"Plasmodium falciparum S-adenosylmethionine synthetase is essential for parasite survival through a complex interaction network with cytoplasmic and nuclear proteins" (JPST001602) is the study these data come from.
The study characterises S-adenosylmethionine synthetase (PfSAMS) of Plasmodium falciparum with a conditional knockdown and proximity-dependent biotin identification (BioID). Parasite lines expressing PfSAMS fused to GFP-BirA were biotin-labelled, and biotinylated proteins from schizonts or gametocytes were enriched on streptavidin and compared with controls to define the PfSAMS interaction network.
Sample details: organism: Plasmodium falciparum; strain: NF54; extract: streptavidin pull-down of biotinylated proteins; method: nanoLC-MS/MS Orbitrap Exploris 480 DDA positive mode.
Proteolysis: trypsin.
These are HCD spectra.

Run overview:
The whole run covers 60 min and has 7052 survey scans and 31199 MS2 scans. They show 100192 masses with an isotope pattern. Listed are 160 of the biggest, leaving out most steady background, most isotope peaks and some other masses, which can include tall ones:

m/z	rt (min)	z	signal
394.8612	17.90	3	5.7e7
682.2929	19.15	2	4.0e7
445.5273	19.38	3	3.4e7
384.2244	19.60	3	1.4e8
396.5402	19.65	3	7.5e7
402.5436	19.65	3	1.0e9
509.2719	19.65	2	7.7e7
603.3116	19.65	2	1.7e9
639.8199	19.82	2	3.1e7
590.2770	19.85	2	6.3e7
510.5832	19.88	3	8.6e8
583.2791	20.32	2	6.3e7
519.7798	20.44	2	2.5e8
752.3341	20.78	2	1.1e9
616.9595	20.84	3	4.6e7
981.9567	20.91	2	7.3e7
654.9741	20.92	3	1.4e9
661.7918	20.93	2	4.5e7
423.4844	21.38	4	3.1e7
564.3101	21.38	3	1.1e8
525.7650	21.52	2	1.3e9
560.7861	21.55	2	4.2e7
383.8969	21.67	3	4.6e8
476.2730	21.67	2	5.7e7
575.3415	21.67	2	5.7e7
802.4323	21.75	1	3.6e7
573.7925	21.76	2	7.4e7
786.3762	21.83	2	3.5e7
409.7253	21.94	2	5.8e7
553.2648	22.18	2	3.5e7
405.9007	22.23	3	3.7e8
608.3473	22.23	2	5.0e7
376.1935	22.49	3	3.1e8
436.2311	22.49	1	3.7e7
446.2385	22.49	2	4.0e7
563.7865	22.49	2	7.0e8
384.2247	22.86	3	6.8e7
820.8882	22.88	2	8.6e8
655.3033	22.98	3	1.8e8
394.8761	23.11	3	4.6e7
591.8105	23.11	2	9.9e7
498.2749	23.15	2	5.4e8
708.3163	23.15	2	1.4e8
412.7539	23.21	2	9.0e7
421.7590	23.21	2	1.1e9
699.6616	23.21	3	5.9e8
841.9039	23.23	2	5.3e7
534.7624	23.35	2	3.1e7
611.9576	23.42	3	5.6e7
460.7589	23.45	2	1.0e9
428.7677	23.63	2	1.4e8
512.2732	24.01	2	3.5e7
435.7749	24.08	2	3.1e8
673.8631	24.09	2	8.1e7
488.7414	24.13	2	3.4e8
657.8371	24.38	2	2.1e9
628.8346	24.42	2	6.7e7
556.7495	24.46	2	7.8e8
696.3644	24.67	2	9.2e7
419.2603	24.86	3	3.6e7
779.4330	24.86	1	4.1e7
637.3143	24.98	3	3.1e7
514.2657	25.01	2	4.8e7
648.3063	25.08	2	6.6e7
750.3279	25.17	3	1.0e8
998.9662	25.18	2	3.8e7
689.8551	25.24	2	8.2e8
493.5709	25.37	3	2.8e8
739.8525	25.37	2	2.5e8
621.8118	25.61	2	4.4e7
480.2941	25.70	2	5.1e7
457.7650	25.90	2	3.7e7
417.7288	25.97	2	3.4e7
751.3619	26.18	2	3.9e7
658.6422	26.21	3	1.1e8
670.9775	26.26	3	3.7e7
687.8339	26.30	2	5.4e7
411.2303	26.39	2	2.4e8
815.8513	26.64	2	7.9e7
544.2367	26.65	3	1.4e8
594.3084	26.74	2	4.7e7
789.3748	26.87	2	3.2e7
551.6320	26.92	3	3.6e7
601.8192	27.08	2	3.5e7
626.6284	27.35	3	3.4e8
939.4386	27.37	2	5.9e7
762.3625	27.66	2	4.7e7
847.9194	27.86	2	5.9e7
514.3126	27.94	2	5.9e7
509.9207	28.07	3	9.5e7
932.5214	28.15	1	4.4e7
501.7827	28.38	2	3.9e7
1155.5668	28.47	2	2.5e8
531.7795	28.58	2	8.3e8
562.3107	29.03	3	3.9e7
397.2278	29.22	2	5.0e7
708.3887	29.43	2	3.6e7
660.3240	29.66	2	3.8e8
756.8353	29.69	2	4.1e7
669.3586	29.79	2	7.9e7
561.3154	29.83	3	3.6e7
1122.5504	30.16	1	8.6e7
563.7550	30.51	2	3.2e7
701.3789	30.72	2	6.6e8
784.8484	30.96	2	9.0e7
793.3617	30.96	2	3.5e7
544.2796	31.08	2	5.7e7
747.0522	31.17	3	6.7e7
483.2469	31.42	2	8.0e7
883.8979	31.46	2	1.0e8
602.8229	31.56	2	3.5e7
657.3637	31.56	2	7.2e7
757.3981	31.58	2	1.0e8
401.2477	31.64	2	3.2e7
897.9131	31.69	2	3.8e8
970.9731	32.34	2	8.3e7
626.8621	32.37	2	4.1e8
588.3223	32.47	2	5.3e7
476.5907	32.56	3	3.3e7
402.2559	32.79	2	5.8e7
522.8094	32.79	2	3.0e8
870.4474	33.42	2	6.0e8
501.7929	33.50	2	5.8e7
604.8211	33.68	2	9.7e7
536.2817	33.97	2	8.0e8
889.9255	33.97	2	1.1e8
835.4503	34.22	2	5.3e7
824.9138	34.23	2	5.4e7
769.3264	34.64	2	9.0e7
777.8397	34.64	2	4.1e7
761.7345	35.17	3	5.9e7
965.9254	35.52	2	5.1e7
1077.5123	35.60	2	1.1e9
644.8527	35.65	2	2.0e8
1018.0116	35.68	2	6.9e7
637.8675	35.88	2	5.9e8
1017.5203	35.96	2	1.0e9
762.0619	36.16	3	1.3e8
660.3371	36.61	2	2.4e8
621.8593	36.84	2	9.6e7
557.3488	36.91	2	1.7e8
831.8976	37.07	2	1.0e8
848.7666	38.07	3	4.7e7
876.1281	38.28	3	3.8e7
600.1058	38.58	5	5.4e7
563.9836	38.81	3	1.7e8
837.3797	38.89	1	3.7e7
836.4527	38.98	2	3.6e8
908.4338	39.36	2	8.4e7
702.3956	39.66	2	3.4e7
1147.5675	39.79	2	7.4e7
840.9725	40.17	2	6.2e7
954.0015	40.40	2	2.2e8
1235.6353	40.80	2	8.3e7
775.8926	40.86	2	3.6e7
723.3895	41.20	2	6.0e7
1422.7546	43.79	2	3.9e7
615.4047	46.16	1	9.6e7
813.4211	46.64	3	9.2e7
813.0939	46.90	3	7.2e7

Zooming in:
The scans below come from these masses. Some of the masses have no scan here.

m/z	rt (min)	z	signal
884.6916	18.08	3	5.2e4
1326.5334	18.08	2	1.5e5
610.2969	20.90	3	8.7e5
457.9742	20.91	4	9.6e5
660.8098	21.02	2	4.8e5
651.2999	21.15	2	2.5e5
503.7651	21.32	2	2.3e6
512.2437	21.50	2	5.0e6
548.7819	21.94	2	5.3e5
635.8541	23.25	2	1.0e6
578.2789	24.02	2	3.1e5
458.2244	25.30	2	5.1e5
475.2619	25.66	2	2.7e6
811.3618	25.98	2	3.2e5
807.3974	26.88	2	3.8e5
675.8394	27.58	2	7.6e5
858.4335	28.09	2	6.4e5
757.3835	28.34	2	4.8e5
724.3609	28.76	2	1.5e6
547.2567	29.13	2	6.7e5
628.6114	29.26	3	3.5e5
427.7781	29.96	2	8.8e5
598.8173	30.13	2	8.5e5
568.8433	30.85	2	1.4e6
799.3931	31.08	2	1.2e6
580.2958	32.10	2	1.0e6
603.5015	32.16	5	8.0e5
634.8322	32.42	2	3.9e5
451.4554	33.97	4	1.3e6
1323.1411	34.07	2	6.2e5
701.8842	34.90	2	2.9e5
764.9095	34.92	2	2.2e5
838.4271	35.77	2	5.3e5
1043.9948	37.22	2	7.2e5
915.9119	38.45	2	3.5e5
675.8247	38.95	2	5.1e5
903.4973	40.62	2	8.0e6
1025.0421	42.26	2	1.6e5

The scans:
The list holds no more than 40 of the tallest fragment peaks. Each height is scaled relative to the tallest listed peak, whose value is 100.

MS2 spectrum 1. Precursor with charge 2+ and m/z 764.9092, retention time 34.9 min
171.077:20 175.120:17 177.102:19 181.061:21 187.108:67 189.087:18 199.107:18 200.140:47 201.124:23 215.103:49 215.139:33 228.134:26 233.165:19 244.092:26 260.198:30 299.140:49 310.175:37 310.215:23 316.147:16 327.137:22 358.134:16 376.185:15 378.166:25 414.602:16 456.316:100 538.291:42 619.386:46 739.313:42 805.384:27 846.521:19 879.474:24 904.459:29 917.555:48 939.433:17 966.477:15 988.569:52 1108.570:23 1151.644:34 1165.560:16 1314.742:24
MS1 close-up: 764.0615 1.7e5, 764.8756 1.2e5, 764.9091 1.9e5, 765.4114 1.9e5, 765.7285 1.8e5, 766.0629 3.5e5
Peptide: DVYYAANIYPVLK
Est. probability: 0.99
Fragment matches: [(187.108, "a2"), (215.103, "b2"), (260.198, "y2"), (310.215, "int. PVL"), (378.166, "b3"), (456.316, "y4"), (619.386, "y5"), (846.521, "y7"), (917.555, "y8"), (988.569, "y9"), (1151.644, "y10")]

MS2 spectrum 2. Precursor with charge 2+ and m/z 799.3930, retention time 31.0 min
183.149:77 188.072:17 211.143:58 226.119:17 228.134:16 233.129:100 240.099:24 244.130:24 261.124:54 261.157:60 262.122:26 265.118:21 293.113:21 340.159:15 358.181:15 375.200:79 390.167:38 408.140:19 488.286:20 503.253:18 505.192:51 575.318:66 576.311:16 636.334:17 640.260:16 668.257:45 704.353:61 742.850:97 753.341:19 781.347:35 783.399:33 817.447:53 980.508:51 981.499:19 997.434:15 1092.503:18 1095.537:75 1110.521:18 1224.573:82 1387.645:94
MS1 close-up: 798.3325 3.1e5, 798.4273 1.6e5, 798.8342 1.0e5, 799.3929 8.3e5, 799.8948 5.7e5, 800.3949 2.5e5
Peptide: LPYEDYIESINNK
Est. probability: 0.99
Fragment matches: [(183.149, "a2"), (211.143, "b2"), (228.134, "int. IN"), (233.129, "int. PY-CO"), (244.130, "y2-NH3"), (261.124, "int. PY"), (261.157, "y2"), (265.118, "int. YE-CO"), (293.113, "int. YE"), (375.200, "y3"), (390.167, "int. PYE"), (408.140, "int. YED"), (488.286, "y4"), (503.253, "b4"), (505.192, "int. PYED"), (575.318, "y5"), (668.257, "int. PYEDY"), (704.353, "y6"), (742.850, "y12++"), (781.347, "b6"), (817.447, "y7"), (980.508, "y8"), (1092.503, "b9-H2O"), (1095.537, "y9"), (1224.573, "y10"), (1387.645, "y11")]

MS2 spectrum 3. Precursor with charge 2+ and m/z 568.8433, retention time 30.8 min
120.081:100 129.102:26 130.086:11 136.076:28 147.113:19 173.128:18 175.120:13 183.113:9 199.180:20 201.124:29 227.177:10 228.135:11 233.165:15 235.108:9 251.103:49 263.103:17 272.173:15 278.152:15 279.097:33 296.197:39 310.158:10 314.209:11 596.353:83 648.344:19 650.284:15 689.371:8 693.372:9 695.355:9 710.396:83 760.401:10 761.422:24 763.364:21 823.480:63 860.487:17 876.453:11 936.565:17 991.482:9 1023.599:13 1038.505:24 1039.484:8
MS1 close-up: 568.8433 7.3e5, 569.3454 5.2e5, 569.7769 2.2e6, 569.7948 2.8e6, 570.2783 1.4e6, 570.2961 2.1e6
Peptide: LSIINPNLPR
Est. probability: 0.99
Fragment matches: [(173.128, "a2"), (175.120, "y1"), (183.113, "b2-H2O"), (199.180, "int. II-CO"), (201.124, "b2"), (227.177, "int. II"), (228.135, "int. IN"), (272.173, "y2"), (296.197, "b3-H2O"), (314.209, "b3"), (596.353, "y5"), (693.372, "y6-NH3"), (710.396, "y6"), (823.480, "y7"), (936.565, "y8"), (1023.599, "y9")]
Probable second peptide in the scan: FDILDQEMK (2+), giving y1 147.113, b2 263.103, y2 278.152, y5 650.284, y6 763.364, y7 876.453, y8 991.482

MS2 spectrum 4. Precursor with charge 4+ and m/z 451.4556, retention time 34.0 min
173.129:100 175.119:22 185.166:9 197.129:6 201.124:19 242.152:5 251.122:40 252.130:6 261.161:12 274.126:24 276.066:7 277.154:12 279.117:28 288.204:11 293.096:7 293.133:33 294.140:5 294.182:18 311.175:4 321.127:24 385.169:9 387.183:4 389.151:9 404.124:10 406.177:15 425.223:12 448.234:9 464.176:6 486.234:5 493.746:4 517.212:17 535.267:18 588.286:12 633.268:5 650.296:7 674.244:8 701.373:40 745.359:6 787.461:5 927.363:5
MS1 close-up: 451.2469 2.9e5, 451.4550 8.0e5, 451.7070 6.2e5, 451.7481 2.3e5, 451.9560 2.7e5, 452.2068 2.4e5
Peptide: unknown

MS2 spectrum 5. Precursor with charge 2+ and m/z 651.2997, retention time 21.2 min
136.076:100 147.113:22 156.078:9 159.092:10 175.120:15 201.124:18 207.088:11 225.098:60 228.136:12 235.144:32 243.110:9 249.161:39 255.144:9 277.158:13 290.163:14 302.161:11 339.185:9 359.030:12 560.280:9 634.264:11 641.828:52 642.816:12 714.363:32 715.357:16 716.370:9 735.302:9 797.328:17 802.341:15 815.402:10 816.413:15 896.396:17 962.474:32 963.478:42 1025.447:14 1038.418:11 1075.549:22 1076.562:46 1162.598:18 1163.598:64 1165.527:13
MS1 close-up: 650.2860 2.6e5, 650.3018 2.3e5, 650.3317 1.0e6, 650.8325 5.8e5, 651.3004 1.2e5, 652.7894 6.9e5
Peptide: LYEVYEDNEK
Est. probability: 0.99
Fragment matches: [(136.076, "imm(Y)"), (147.113, "y1"), (249.161, "a2"), (277.158, "b2"), (634.264, "y5"), (797.328, "y6"), (896.396, "y7"), (1025.447, "y8")]

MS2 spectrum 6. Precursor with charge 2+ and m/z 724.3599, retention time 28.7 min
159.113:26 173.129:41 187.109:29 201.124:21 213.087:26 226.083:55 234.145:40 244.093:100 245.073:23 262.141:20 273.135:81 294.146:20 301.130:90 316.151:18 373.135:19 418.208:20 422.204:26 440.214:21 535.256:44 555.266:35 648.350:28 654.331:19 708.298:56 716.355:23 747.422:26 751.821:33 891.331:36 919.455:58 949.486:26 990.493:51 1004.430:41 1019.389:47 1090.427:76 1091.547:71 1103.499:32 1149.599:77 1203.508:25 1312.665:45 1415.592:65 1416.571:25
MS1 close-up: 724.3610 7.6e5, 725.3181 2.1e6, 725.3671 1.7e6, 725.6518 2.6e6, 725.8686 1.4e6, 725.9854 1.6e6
Peptide: ENITAGDVIC[+57.0215]IDK
Est. probability: 0.99
Fragment matches: [(226.083, "b2-H2O"), (244.093, "b2"), (262.141, "y2"), (440.214, "b4-H2O"), (535.256, "y4"), (648.350, "y5"), (747.422, "y6"), (919.455, "y8"), (990.493, "y9"), (1091.547, "y10")]

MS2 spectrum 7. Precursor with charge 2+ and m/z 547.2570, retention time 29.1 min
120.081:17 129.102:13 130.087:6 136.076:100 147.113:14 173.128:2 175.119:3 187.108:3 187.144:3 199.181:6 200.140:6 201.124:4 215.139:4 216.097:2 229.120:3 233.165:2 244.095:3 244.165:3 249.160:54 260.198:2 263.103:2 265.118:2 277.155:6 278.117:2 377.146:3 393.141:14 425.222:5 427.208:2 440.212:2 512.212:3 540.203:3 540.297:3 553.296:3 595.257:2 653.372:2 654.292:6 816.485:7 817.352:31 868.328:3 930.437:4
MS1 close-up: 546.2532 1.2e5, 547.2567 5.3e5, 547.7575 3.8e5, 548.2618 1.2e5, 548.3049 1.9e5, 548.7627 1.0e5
Peptide: YIYNDFMK
Est. probability: 0.99
Fragment matches: [(120.081, "imm(F)"), (129.102, "y1-H2O"), (130.087, "y1-NH3"), (136.076, "imm(Y)"), (147.113, "y1"), (249.160, "a2"), (263.103, "int. DF"), (277.155, "b2"), (377.146, "int. NDF"), (393.141, "int. YND"), (425.222, "y3"), (440.212, "b3"), (654.292, "y5"), (817.352, "y6"), (930.437, "y7")]

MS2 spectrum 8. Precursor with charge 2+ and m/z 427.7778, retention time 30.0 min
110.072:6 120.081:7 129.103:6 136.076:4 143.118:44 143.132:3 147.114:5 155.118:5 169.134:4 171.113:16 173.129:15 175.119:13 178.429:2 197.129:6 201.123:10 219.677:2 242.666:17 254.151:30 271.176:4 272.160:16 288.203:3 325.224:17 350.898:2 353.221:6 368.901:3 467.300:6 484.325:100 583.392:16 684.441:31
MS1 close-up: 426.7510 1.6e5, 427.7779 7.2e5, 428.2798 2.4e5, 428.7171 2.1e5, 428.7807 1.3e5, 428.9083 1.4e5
Peptide: GLTVPVIR
Est. probability: 0.99
Fragment matches: [(143.118, "a2"), (169.134, "int. VP-CO"), (171.113, "b2"), (173.129, "int. TV-CO"), (175.119, "y1"), (197.129, "int. VP"), (201.123, "int. TV"), (242.666, "y4++"), (254.151, "b3-H2O"), (271.176, "y2-NH3"), (272.160, "b3"), (288.203, "y2"), (353.221, "b4-H2O"), (467.300, "y4-NH3"), (484.325, "y4"), (583.392, "y5"), (684.441, "y6")]

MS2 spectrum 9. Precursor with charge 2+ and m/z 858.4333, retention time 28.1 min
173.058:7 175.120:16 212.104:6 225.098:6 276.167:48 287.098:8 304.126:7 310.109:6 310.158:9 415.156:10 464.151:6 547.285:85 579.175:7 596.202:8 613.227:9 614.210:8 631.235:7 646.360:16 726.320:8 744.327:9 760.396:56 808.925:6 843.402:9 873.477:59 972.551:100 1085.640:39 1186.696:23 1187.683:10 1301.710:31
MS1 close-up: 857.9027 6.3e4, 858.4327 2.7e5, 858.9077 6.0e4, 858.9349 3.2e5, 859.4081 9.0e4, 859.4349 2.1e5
Peptide: DGNQDTIVINVPSTSR
Est. probability: 0.99
Fragment matches: [(173.058, "b2"), (175.120, "y1"), (287.098, "b3"), (415.156, "b4"), (547.285, "y5"), (613.227, "b6-H2O"), (614.210, "b6-NH3"), (631.235, "b6"), (646.360, "y6"), (726.320, "b7-H2O"), (744.327, "b7"), (760.396, "y7"), (873.477, "y8"), (972.551, "y9"), (1085.640, "y10"), (1186.696, "y11"), (1301.710, "y12")]

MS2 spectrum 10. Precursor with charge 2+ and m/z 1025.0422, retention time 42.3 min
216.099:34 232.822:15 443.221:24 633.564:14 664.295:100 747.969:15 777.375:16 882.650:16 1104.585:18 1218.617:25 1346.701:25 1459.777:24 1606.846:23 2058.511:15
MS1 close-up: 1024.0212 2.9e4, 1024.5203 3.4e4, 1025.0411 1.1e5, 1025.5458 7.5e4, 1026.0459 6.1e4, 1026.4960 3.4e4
Peptide: NTNIFLQNTLLIPTC[+57.0215]MR
Est. probability: 0.99
Fragment matches: [(216.099, "b2"), (443.221, "b4"), (664.295, "y5"), (777.375, "y6"), (1104.585, "y9"), (1218.617, "y10"), (1346.701, "y11"), (1459.777, "y12"), (1606.846, "y13")]

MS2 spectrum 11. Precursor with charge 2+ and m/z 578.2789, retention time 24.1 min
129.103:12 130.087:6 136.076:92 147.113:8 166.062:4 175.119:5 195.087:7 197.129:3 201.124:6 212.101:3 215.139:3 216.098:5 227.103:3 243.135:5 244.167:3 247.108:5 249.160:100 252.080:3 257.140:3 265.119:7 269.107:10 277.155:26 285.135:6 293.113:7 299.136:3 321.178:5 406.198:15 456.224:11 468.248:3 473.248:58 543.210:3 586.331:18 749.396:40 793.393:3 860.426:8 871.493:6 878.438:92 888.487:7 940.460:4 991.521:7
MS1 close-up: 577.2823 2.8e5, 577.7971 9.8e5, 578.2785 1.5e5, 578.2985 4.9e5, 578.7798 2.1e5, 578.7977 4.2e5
Peptide: TNFNNMLSSK
Est. probability: 0.90
Fragment matches: [(129.103, "y1-H2O"), (130.087, "y1-NH3"), (147.113, "y1"), (216.098, "b2"), (321.178, "y3"), (793.393, "y7"), (940.460, "y8")]
Probable second peptide in the scan: YIEYIPNSR (2+), giving y1 175.119, b2 277.155, b3 406.198, y4 473.248, y5 586.331, y6 749.396, y7 878.438, y8 991.521

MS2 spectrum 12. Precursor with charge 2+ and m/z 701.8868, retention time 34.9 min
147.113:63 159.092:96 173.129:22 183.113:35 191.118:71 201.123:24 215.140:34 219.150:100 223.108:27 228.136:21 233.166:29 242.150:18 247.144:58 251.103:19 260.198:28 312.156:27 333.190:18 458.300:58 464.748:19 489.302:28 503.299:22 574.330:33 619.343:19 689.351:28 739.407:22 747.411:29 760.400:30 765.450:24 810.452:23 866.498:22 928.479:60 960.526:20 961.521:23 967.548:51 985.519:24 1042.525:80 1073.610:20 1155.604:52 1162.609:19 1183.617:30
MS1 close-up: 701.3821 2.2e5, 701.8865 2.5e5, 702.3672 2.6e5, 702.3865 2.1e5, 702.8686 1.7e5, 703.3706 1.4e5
Peptide: ISELNVQIMDLK
Est. probability: 0.98
Fragment matches: [(147.113, "y1"), (173.129, "a2"), (183.113, "b2-H2O"), (201.123, "b2"), (260.198, "y2"), (312.156, "b3-H2O"), (619.343, "y5"), (747.411, "y6"), (960.526, "y8"), (961.521, "y8 isotope"), (1073.610, "y9")]
Probable second peptide in the scan: FVLGGPAADAGLTGR (2+), giving b2 247.144, y3 333.190, y5 503.299, y6 574.330, y8 760.400, y12 1042.525

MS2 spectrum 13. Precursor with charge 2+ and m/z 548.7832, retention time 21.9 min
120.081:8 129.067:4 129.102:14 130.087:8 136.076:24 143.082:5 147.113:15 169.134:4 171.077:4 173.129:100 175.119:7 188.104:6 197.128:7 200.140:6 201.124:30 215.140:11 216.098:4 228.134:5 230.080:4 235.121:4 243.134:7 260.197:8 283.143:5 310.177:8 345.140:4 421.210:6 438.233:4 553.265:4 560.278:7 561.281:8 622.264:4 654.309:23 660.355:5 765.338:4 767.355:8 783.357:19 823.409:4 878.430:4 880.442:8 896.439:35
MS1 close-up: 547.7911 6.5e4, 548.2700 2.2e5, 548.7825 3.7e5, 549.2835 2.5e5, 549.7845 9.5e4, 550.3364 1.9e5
Peptide: SILETDQYK
Est. probability: 0.99
Fragment matches: [(129.102, "y1-H2O"), (130.087, "y1-NH3"), (136.076, "imm(Y)"), (147.113, "y1"), (173.129, "a2"), (201.124, "b2"), (215.140, "int. LE-CO"), (243.134, "int. LE"), (310.177, "y2"), (345.140, "int. TDQ"), (421.210, "y3-NH3"), (438.233, "y3"), (553.265, "y4"), (654.309, "y5"), (765.338, "y6-H2O"), (783.357, "y6"), (878.430, "y7-H2O"), (896.439, "y7")]

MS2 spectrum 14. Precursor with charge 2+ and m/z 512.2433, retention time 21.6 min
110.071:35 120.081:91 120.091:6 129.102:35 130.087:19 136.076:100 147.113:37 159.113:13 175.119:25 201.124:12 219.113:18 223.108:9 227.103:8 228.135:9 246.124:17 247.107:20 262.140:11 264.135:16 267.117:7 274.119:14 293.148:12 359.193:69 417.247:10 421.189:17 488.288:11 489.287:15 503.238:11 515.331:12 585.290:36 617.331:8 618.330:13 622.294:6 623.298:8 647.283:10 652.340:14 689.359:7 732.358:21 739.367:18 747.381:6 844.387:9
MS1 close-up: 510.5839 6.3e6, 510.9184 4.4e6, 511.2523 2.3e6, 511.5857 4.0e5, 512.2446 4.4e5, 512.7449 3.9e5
Peptide: QYFPEPDK
Est. probability: 0.99
Fragment matches: [(120.081, "imm(F)"), (129.102, "y1-H2O"), (130.087, "y1-NH3"), (136.076, "imm(Y)"), (147.113, "y1"), (227.103, "int. PE"), (262.140, "y2"), (264.135, "a2"), (274.119, "b2-H2O"), (293.148, "y5++"), (359.193, "y3"), (421.189, "b3-H2O"), (503.238, "prec-H2O++"), (585.290, "y5"), (647.283, "b5-H2O"), (732.358, "y6")]

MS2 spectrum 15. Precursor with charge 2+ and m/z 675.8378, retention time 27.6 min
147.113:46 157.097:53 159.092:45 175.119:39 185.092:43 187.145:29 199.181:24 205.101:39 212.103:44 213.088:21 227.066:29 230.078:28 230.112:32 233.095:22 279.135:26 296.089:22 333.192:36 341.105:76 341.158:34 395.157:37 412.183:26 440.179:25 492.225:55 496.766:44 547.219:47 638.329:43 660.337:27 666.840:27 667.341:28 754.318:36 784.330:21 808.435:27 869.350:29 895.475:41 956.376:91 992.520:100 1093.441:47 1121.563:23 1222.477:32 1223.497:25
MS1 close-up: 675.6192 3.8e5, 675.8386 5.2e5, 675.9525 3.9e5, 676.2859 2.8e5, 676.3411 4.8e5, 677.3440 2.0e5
Peptide: QTEPSGIYAAWK
Est. probability: 0.99
Fragment matches: [(147.113, "y1"), (159.092, "imm(W)"), (212.103, "b2-H2O"), (213.088, "b2-NH3"), (230.112, "b2"), (333.192, "y2"), (492.225, "int. YAAW"), (496.766, "y9++"), (638.329, "y5"), (808.435, "y7"), (895.475, "y8"), (992.520, "y9"), (1121.563, "y10")]

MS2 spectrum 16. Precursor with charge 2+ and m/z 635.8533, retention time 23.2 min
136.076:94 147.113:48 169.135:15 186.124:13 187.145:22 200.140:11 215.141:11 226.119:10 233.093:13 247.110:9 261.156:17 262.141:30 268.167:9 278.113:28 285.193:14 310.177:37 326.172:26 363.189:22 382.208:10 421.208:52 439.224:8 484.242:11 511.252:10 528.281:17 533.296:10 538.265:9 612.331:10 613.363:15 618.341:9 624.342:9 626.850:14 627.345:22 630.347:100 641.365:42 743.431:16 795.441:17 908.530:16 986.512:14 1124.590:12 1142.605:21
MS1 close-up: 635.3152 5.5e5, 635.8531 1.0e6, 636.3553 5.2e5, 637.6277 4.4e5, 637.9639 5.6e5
Peptide: KGVNEIPGLTDK
Est. probability: 0.99
Fragment matches: [(147.113, "y1"), (186.124, "b2"), (187.145, "int. LT-CO"), (215.141, "int. LT"), (262.141, "y2"), (268.167, "b3-NH3"), (285.193, "b3"), (363.189, "y3"), (382.208, "b4-NH3"), (484.242, "int. PGLTD"), (511.252, "b5-NH3"), (528.281, "b5"), (533.296, "y5"), (612.331, "y6-H2O"), (624.342, "b6-NH3"), (626.850, "prec-H2O++"), (627.345, "prec-NH3++"), (630.347, "y6"), (641.365, "b6"), (743.431, "y7"), (795.441, "b8"), (908.530, "b9"), (986.512, "y9"), (1124.590, "b11"), (1142.605, "y11")]

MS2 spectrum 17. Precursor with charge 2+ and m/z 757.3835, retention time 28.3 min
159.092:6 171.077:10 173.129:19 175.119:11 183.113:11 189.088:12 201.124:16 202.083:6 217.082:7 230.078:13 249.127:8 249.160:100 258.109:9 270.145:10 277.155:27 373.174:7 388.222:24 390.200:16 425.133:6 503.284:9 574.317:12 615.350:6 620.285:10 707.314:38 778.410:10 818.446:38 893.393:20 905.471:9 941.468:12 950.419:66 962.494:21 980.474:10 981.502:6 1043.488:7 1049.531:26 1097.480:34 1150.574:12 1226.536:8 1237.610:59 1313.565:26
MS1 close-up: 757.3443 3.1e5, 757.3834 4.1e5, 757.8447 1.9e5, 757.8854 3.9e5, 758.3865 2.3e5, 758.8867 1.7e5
Peptide: YISTSGSPFALNEK
Est. probability: 0.99
Fragment matches: [(171.077, "int. ST-H2O"), (173.129, "int. IS-CO"), (183.113, "int. IS-H2O"), (189.088, "int. ST"), (201.124, "int. IS"), (249.160, "a2"), (277.155, "b2"), (373.174, "y3-NH3"), (390.200, "y3"), (503.284, "y4"), (574.317, "y5"), (818.446, "y7"), (905.471, "y8"), (962.494, "y9"), (1049.531, "y10"), (1150.574, "y11"), (1237.610, "y12")]

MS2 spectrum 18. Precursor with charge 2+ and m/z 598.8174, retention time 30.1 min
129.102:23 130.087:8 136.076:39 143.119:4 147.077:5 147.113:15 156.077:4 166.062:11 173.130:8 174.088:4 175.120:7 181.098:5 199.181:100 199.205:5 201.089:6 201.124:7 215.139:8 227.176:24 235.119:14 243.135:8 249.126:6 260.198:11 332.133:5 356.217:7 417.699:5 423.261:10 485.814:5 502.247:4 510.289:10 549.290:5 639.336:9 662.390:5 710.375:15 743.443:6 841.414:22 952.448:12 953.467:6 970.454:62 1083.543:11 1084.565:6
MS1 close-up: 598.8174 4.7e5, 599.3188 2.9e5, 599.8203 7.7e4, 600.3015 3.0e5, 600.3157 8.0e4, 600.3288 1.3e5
Peptide: IIEMAESYLK
Est. probability: 0.99
Fragment matches: [(129.102, "y1-H2O"), (130.087, "y1-NH3"), (136.076, "imm(Y)"), (147.113, "y1"), (199.181, "a2"), (201.089, "int. AE"), (215.139, "int. IE-CO"), (227.176, "b2"), (243.135, "int. IE"), (260.198, "y2"), (356.217, "b3"), (423.261, "y3"), (510.289, "y4"), (639.336, "y5"), (710.375, "y6"), (841.414, "y7"), (952.448, "y8-H2O"), (970.454, "y8"), (1083.543, "y9")]

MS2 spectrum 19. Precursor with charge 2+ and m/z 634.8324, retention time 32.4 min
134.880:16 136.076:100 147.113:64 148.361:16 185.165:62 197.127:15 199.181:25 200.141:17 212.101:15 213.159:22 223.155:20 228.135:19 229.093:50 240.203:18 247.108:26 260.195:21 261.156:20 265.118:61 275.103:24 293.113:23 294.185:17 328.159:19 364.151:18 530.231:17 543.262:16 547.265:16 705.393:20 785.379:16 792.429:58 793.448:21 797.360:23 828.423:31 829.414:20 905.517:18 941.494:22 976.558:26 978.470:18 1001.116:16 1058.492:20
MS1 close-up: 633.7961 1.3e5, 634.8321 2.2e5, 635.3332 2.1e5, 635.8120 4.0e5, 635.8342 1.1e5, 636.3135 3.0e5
Peptide: EYALSMTNLVK
Est. probability: 0.85
Fragment matches: [(136.076, "imm(Y)"), (147.113, "y1"), (265.118, "a2"), (275.103, "b2-H2O"), (293.113, "b2"), (364.151, "b3"), (705.393, "y6"), (792.429, "y7"), (905.517, "y8"), (976.558, "y9")]

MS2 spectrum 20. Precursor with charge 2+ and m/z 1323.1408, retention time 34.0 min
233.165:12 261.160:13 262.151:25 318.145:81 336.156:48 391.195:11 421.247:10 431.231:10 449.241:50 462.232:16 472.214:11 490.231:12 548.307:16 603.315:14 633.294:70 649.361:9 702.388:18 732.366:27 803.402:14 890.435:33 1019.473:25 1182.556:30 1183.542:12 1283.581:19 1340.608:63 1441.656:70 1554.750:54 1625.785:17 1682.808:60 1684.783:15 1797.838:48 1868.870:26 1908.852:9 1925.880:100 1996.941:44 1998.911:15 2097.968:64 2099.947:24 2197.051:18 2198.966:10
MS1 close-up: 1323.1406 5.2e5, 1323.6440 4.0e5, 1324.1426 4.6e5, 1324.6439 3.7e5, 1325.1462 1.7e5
Peptide: not identified

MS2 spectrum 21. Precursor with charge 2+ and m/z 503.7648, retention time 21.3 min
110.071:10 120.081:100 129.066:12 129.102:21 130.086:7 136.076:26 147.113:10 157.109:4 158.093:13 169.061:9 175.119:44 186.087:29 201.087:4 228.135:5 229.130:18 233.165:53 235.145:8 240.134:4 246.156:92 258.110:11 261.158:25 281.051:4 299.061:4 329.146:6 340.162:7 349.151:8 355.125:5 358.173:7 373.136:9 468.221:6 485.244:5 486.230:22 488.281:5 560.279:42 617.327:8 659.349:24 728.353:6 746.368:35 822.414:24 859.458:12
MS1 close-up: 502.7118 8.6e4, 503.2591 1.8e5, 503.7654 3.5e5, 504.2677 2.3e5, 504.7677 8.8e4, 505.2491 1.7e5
Peptide: FLEENINK
Est. probability: 0.99
Fragment matches: [(120.081, "imm(F)"), (129.102, "y1-H2O"), (130.086, "y1-NH3"), (147.113, "y1"), (233.165, "a2"), (261.158, "b2"), (355.125, "int. EEN-H2O"), (373.136, "int. EEN"), (488.281, "y4"), (617.327, "y5"), (728.353, "b6-H2O"), (746.368, "b6"), (859.458, "y7")]

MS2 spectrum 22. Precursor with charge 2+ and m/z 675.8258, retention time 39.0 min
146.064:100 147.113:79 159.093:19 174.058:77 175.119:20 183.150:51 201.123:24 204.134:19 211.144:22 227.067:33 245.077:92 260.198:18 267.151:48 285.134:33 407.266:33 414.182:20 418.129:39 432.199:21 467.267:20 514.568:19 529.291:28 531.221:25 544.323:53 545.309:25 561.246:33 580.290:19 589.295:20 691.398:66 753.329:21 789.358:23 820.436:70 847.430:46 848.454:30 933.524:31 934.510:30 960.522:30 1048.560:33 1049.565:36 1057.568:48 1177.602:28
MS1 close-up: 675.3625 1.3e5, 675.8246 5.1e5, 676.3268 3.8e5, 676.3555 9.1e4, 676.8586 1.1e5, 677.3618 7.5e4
Peptide: [+42.0106]-MEDIEFHFIK
Est. probability: 0.99
Fragment matches: [(146.064, "a1"), (147.113, "y1"), (174.058, "b1"), (227.067, "int. ED-H2O"), (245.077, "int. ED"), (260.198, "y2"), (285.134, "int. FH"), (407.266, "y3"), (414.182, "int. EFH"), (418.129, "b3"), (467.267, "y7++"), (531.221, "b4"), (544.323, "y4"), (561.246, "int. EFHF"), (580.290, "y9-H2O++"), (589.295, "y9++"), (691.398, "y5"), (820.436, "y6"), (933.524, "y7"), (1048.560, "y8"), (1049.565, "y8 isotope"), (1177.602, "y9")]

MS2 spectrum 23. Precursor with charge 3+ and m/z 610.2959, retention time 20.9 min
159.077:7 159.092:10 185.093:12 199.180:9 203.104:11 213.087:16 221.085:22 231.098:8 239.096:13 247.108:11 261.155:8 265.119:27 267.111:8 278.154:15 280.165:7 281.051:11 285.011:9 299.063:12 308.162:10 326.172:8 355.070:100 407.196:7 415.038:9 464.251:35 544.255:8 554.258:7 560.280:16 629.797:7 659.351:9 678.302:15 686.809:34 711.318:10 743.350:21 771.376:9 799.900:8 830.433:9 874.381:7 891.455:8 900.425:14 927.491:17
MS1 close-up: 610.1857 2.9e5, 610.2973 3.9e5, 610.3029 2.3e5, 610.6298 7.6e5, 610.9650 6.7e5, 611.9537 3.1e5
Peptide: ETLLNDDKENLHEMK
Est. probability: 0.99
Fragment matches: [(203.104, "a2"), (213.087, "b2-H2O"), (231.098, "b2"), (278.154, "y2"), (326.172, "b3-H2O"), (407.196, "y3"), (544.255, "y4"), (629.797, "y10++"), (678.302, "y11-NH3++"), (686.809, "y11++"), (743.350, "y12++"), (771.376, "y6"), (799.900, "y13++"), (900.425, "y7")]

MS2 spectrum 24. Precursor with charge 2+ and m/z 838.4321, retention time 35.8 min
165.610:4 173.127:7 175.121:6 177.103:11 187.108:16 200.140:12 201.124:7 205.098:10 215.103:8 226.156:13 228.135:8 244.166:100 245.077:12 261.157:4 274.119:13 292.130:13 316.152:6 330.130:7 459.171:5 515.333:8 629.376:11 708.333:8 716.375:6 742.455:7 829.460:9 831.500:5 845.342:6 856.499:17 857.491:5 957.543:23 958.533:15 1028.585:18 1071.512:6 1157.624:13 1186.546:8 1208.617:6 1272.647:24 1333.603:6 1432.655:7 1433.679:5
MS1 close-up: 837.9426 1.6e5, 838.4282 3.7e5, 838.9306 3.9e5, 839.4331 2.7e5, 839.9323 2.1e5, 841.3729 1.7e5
Peptide: DVDEEKELLDFVPK
Est. probability: 0.90
Fragment matches: [(187.108, "a2"), (215.103, "b2"), (226.156, "y2-H2O"), (244.166, "y2"), (330.130, "b3"), (459.171, "b4"), (708.333, "b12-NH3++"), (831.500, "y7"), (845.342, "b7"), (1071.512, "b9"), (1186.546, "b10"), (1333.603, "b11")]

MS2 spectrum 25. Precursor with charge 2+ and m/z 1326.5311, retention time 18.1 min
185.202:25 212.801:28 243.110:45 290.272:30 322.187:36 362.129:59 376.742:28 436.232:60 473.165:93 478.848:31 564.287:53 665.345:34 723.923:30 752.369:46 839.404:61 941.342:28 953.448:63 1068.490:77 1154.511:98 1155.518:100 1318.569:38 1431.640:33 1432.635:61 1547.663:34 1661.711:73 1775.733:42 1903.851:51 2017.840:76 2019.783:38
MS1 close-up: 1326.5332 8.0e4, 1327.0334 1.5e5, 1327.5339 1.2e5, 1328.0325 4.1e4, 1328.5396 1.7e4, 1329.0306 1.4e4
Peptide: DDNQYNQNNDNYSNNSSTQNFR
Est. probability: 0.90
Fragment matches: [(322.187, "y2"), (436.232, "y3"), (473.165, "b4"), (564.287, "y4"), (665.345, "y5"), (752.369, "y6"), (839.404, "y7"), (953.448, "y8"), (1154.511, "y10"), (1155.518, "y10 isotope"), (1431.640, "y12")]

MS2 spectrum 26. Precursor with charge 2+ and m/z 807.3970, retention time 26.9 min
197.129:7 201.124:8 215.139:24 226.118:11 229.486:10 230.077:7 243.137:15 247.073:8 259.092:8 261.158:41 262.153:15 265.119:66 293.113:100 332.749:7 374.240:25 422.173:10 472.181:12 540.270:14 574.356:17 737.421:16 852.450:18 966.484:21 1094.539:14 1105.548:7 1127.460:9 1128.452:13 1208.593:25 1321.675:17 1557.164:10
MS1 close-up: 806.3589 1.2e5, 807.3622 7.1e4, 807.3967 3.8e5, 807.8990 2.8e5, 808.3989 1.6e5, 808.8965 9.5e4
Peptide: YEINQNDYSLINK
Est. probability: 0.99
Fragment matches: [(201.124, "int. SL"), (230.077, "int. ND"), (261.158, "y2"), (265.119, "a2"), (293.113, "b2"), (374.240, "y3"), (472.181, "int. NQND"), (574.356, "y5"), (737.421, "y6"), (852.450, "y7"), (966.484, "y8"), (1094.539, "y9"), (1127.460, "b9"), (1208.593, "y10"), (1321.675, "y11")]

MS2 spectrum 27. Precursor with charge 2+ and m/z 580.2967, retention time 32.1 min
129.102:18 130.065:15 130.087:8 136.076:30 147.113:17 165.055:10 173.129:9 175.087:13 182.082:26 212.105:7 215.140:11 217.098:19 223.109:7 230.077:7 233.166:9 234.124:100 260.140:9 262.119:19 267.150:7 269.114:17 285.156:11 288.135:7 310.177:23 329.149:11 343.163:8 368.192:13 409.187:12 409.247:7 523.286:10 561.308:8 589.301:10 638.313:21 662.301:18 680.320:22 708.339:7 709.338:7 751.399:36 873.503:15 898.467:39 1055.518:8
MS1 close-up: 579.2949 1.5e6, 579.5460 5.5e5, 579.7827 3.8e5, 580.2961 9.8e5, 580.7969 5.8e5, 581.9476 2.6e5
Peptide: NFFIDNVYK
Est. probability: 0.99
Fragment matches: [(129.102, "y1-H2O"), (130.087, "y1-NH3"), (136.076, "imm(Y)"), (147.113, "y1"), (230.077, "int. DN"), (234.124, "a2"), (262.119, "b2"), (310.177, "y2"), (343.163, "int. IDN"), (409.187, "b3"), (409.247, "y3"), (523.286, "y4"), (638.313, "y5"), (751.399, "y6"), (898.467, "y7")]

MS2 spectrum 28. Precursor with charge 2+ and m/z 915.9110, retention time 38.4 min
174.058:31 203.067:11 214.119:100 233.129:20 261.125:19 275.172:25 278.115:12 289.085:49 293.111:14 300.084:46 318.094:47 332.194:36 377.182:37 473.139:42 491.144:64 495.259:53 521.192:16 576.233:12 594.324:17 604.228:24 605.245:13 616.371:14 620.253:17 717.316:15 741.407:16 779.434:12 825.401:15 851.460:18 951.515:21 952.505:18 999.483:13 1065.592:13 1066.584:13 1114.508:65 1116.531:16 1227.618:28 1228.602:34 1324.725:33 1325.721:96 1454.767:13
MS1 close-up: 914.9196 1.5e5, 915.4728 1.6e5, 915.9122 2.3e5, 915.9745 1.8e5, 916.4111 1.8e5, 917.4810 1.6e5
Peptide: [+42.0106]-MDSDLIDEEFVYGQK
Est. probability: 0.99
Fragment matches: [(174.058, "b1"), (275.172, "y2"), (289.085, "b2"), (300.084, "int. DSD-H2O"), (318.094, "int. DSD"), (332.194, "y3"), (473.139, "b4-H2O"), (491.144, "b4"), (495.259, "y4"), (521.192, "int. DEEF"), (576.233, "a5"), (594.324, "y5"), (604.228, "b5"), (717.316, "b6"), (741.407, "y6"), (999.483, "y8"), (1114.508, "y9")]
Probable second peptide in the scan: VNYEPYLTAYDLIGAK (2+), giving b2 214.119, b3 377.182, y6 616.371, y7 779.434, y9 951.515, y12 1324.725

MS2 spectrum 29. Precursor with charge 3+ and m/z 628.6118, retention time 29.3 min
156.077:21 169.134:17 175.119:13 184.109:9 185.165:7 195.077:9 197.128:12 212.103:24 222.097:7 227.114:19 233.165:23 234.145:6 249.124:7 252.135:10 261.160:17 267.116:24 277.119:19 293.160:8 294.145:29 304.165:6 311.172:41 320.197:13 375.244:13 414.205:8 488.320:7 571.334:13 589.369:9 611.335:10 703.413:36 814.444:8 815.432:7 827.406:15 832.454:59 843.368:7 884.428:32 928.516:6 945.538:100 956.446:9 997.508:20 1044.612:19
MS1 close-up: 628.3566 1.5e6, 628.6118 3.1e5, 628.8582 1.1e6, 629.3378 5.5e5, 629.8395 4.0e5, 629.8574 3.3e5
Peptide: MYFEEDILNEHNDSK
Est. probability: 0.60
Fragment matches: [(234.145, "y2"), (267.116, "a2"), (843.368, "y7"), (956.446, "y8")]

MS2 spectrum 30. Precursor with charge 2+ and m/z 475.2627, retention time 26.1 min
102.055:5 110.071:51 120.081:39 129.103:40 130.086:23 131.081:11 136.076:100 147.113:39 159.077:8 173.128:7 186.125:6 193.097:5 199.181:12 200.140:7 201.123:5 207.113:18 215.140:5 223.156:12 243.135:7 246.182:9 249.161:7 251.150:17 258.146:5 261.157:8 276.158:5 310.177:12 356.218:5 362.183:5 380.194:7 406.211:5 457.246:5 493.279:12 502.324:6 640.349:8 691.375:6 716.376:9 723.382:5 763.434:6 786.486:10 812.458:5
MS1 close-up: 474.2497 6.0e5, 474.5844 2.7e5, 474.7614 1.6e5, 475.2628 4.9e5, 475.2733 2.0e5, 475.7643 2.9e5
Peptide: HLEIFYK
Est. probability: 0.99
Fragment matches: [(102.055, "imm(E)"), (110.071, "imm(H)"), (120.081, "imm(F)"), (129.103, "y1-H2O"), (130.086, "y1-NH3"), (136.076, "imm(Y)"), (147.113, "y1"), (215.140, "int. LE-CO"), (223.156, "a2"), (243.135, "int. LE"), (251.150, "b2"), (310.177, "y2"), (356.218, "int. LEI"), (362.183, "b3-H2O"), (380.194, "b3"), (457.246, "y3"), (493.279, "b4"), (640.349, "b5"), (812.458, "y6")]

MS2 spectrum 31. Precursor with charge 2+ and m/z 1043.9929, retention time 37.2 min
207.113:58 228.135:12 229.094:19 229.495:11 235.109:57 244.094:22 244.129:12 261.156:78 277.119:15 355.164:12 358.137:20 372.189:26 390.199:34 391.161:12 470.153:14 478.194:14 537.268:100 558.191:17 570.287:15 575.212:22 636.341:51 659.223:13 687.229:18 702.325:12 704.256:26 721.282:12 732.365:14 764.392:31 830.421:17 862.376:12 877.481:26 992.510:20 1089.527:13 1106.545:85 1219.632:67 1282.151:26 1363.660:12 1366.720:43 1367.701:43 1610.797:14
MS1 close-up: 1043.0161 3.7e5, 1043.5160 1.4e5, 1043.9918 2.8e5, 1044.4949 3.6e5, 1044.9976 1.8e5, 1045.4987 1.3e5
Peptide: YAENNEFINDLQVFENK
Est. probability: 0.99
Fragment matches: [(207.113, "a2"), (228.135, "int. IN"), (229.094, "int. NN"), (235.109, "b2"), (244.094, "int. EN"), (244.129, "y2-NH3"), (261.156, "y2"), (277.119, "int. EF"), (358.137, "int. ENN"), (372.189, "y3-H2O"), (390.199, "y3"), (391.161, "int. NEF"), (478.194, "b4"), (537.268, "y4"), (575.212, "b5-NH3"), (636.341, "y5"), (704.256, "b6-NH3"), (721.282, "b6"), (764.392, "y6"), (877.481, "y7"), (992.510, "y8"), (1089.527, "y9-NH3"), (1106.545, "y9"), (1219.632, "y10"), (1366.720, "y11")]

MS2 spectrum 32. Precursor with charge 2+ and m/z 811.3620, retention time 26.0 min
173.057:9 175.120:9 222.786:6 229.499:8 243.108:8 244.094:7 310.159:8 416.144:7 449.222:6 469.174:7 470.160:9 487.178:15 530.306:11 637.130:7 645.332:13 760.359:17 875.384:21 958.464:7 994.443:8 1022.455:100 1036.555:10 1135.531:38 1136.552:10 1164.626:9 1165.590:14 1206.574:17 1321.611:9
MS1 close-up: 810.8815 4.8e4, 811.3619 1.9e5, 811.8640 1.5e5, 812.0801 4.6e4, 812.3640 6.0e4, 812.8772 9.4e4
Peptide: GDQDAIFDDDIQNR
Est. probability: 0.99
Fragment matches: [(173.057, "b2"), (175.120, "y1"), (243.108, "int. QN"), (244.094, "int. DQ"), (416.144, "b4"), (469.174, "b5-H2O"), (470.160, "b5-NH3"), (487.178, "b5"), (530.306, "y4"), (645.332, "y5"), (760.359, "y6"), (875.384, "y7"), (1022.455, "y8"), (1135.531, "y9"), (1206.574, "y10"), (1321.611, "y11")]

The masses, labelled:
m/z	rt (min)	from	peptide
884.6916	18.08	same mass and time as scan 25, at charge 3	DDNQYNQNNDNYSNNSSTQNFR
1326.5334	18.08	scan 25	DDNQYNQNNDNYSNNSSTQNFR
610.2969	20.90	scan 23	ETLLNDDKENLHEMK
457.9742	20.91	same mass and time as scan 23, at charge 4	ETLLNDDKENLHEMK
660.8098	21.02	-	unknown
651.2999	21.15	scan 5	LYEVYEDNEK
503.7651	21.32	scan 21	FLEENINK
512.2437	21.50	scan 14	QYFPEPDK
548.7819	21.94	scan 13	SILETDQYK
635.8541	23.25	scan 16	KGVNEIPGLTDK
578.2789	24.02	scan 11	TNFNNMLSSK
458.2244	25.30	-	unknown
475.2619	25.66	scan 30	HLEIFYK
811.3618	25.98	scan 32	GDQDAIFDDDIQNR
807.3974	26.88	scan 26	YEINQNDYSLINK
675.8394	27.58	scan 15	QTEPSGIYAAWK
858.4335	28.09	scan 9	DGNQDTIVINVPSTSR
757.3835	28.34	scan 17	YISTSGSPFALNEK
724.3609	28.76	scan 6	ENITAGDVIC[+57.0215]IDK
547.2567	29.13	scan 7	YIYNDFMK
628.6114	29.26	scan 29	MYFEEDILNEHNDSK (uncertain)
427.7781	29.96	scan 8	GLTVPVIR
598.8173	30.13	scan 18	IIEMAESYLK
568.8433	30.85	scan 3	LSIINPNLPR
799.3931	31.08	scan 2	LPYEDYIESINNK
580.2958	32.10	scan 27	NFFIDNVYK
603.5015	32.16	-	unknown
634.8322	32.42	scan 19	EYALSMTNLVK
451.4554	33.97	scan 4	unknown
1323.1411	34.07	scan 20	unknown
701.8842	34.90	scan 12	ISELNVQIMDLK
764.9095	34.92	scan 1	DVYYAANIYPVLK
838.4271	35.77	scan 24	DVDEEKELLDFVPK
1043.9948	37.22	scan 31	YAENNEFINDLQVFENK
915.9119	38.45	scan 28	[+42.0106]-MDSDLIDEEFVYGQK
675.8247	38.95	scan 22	[+42.0106]-MEDIEFHFIK
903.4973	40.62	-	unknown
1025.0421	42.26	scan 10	NTNIFLQNTLLIPTC[+57.0215]MR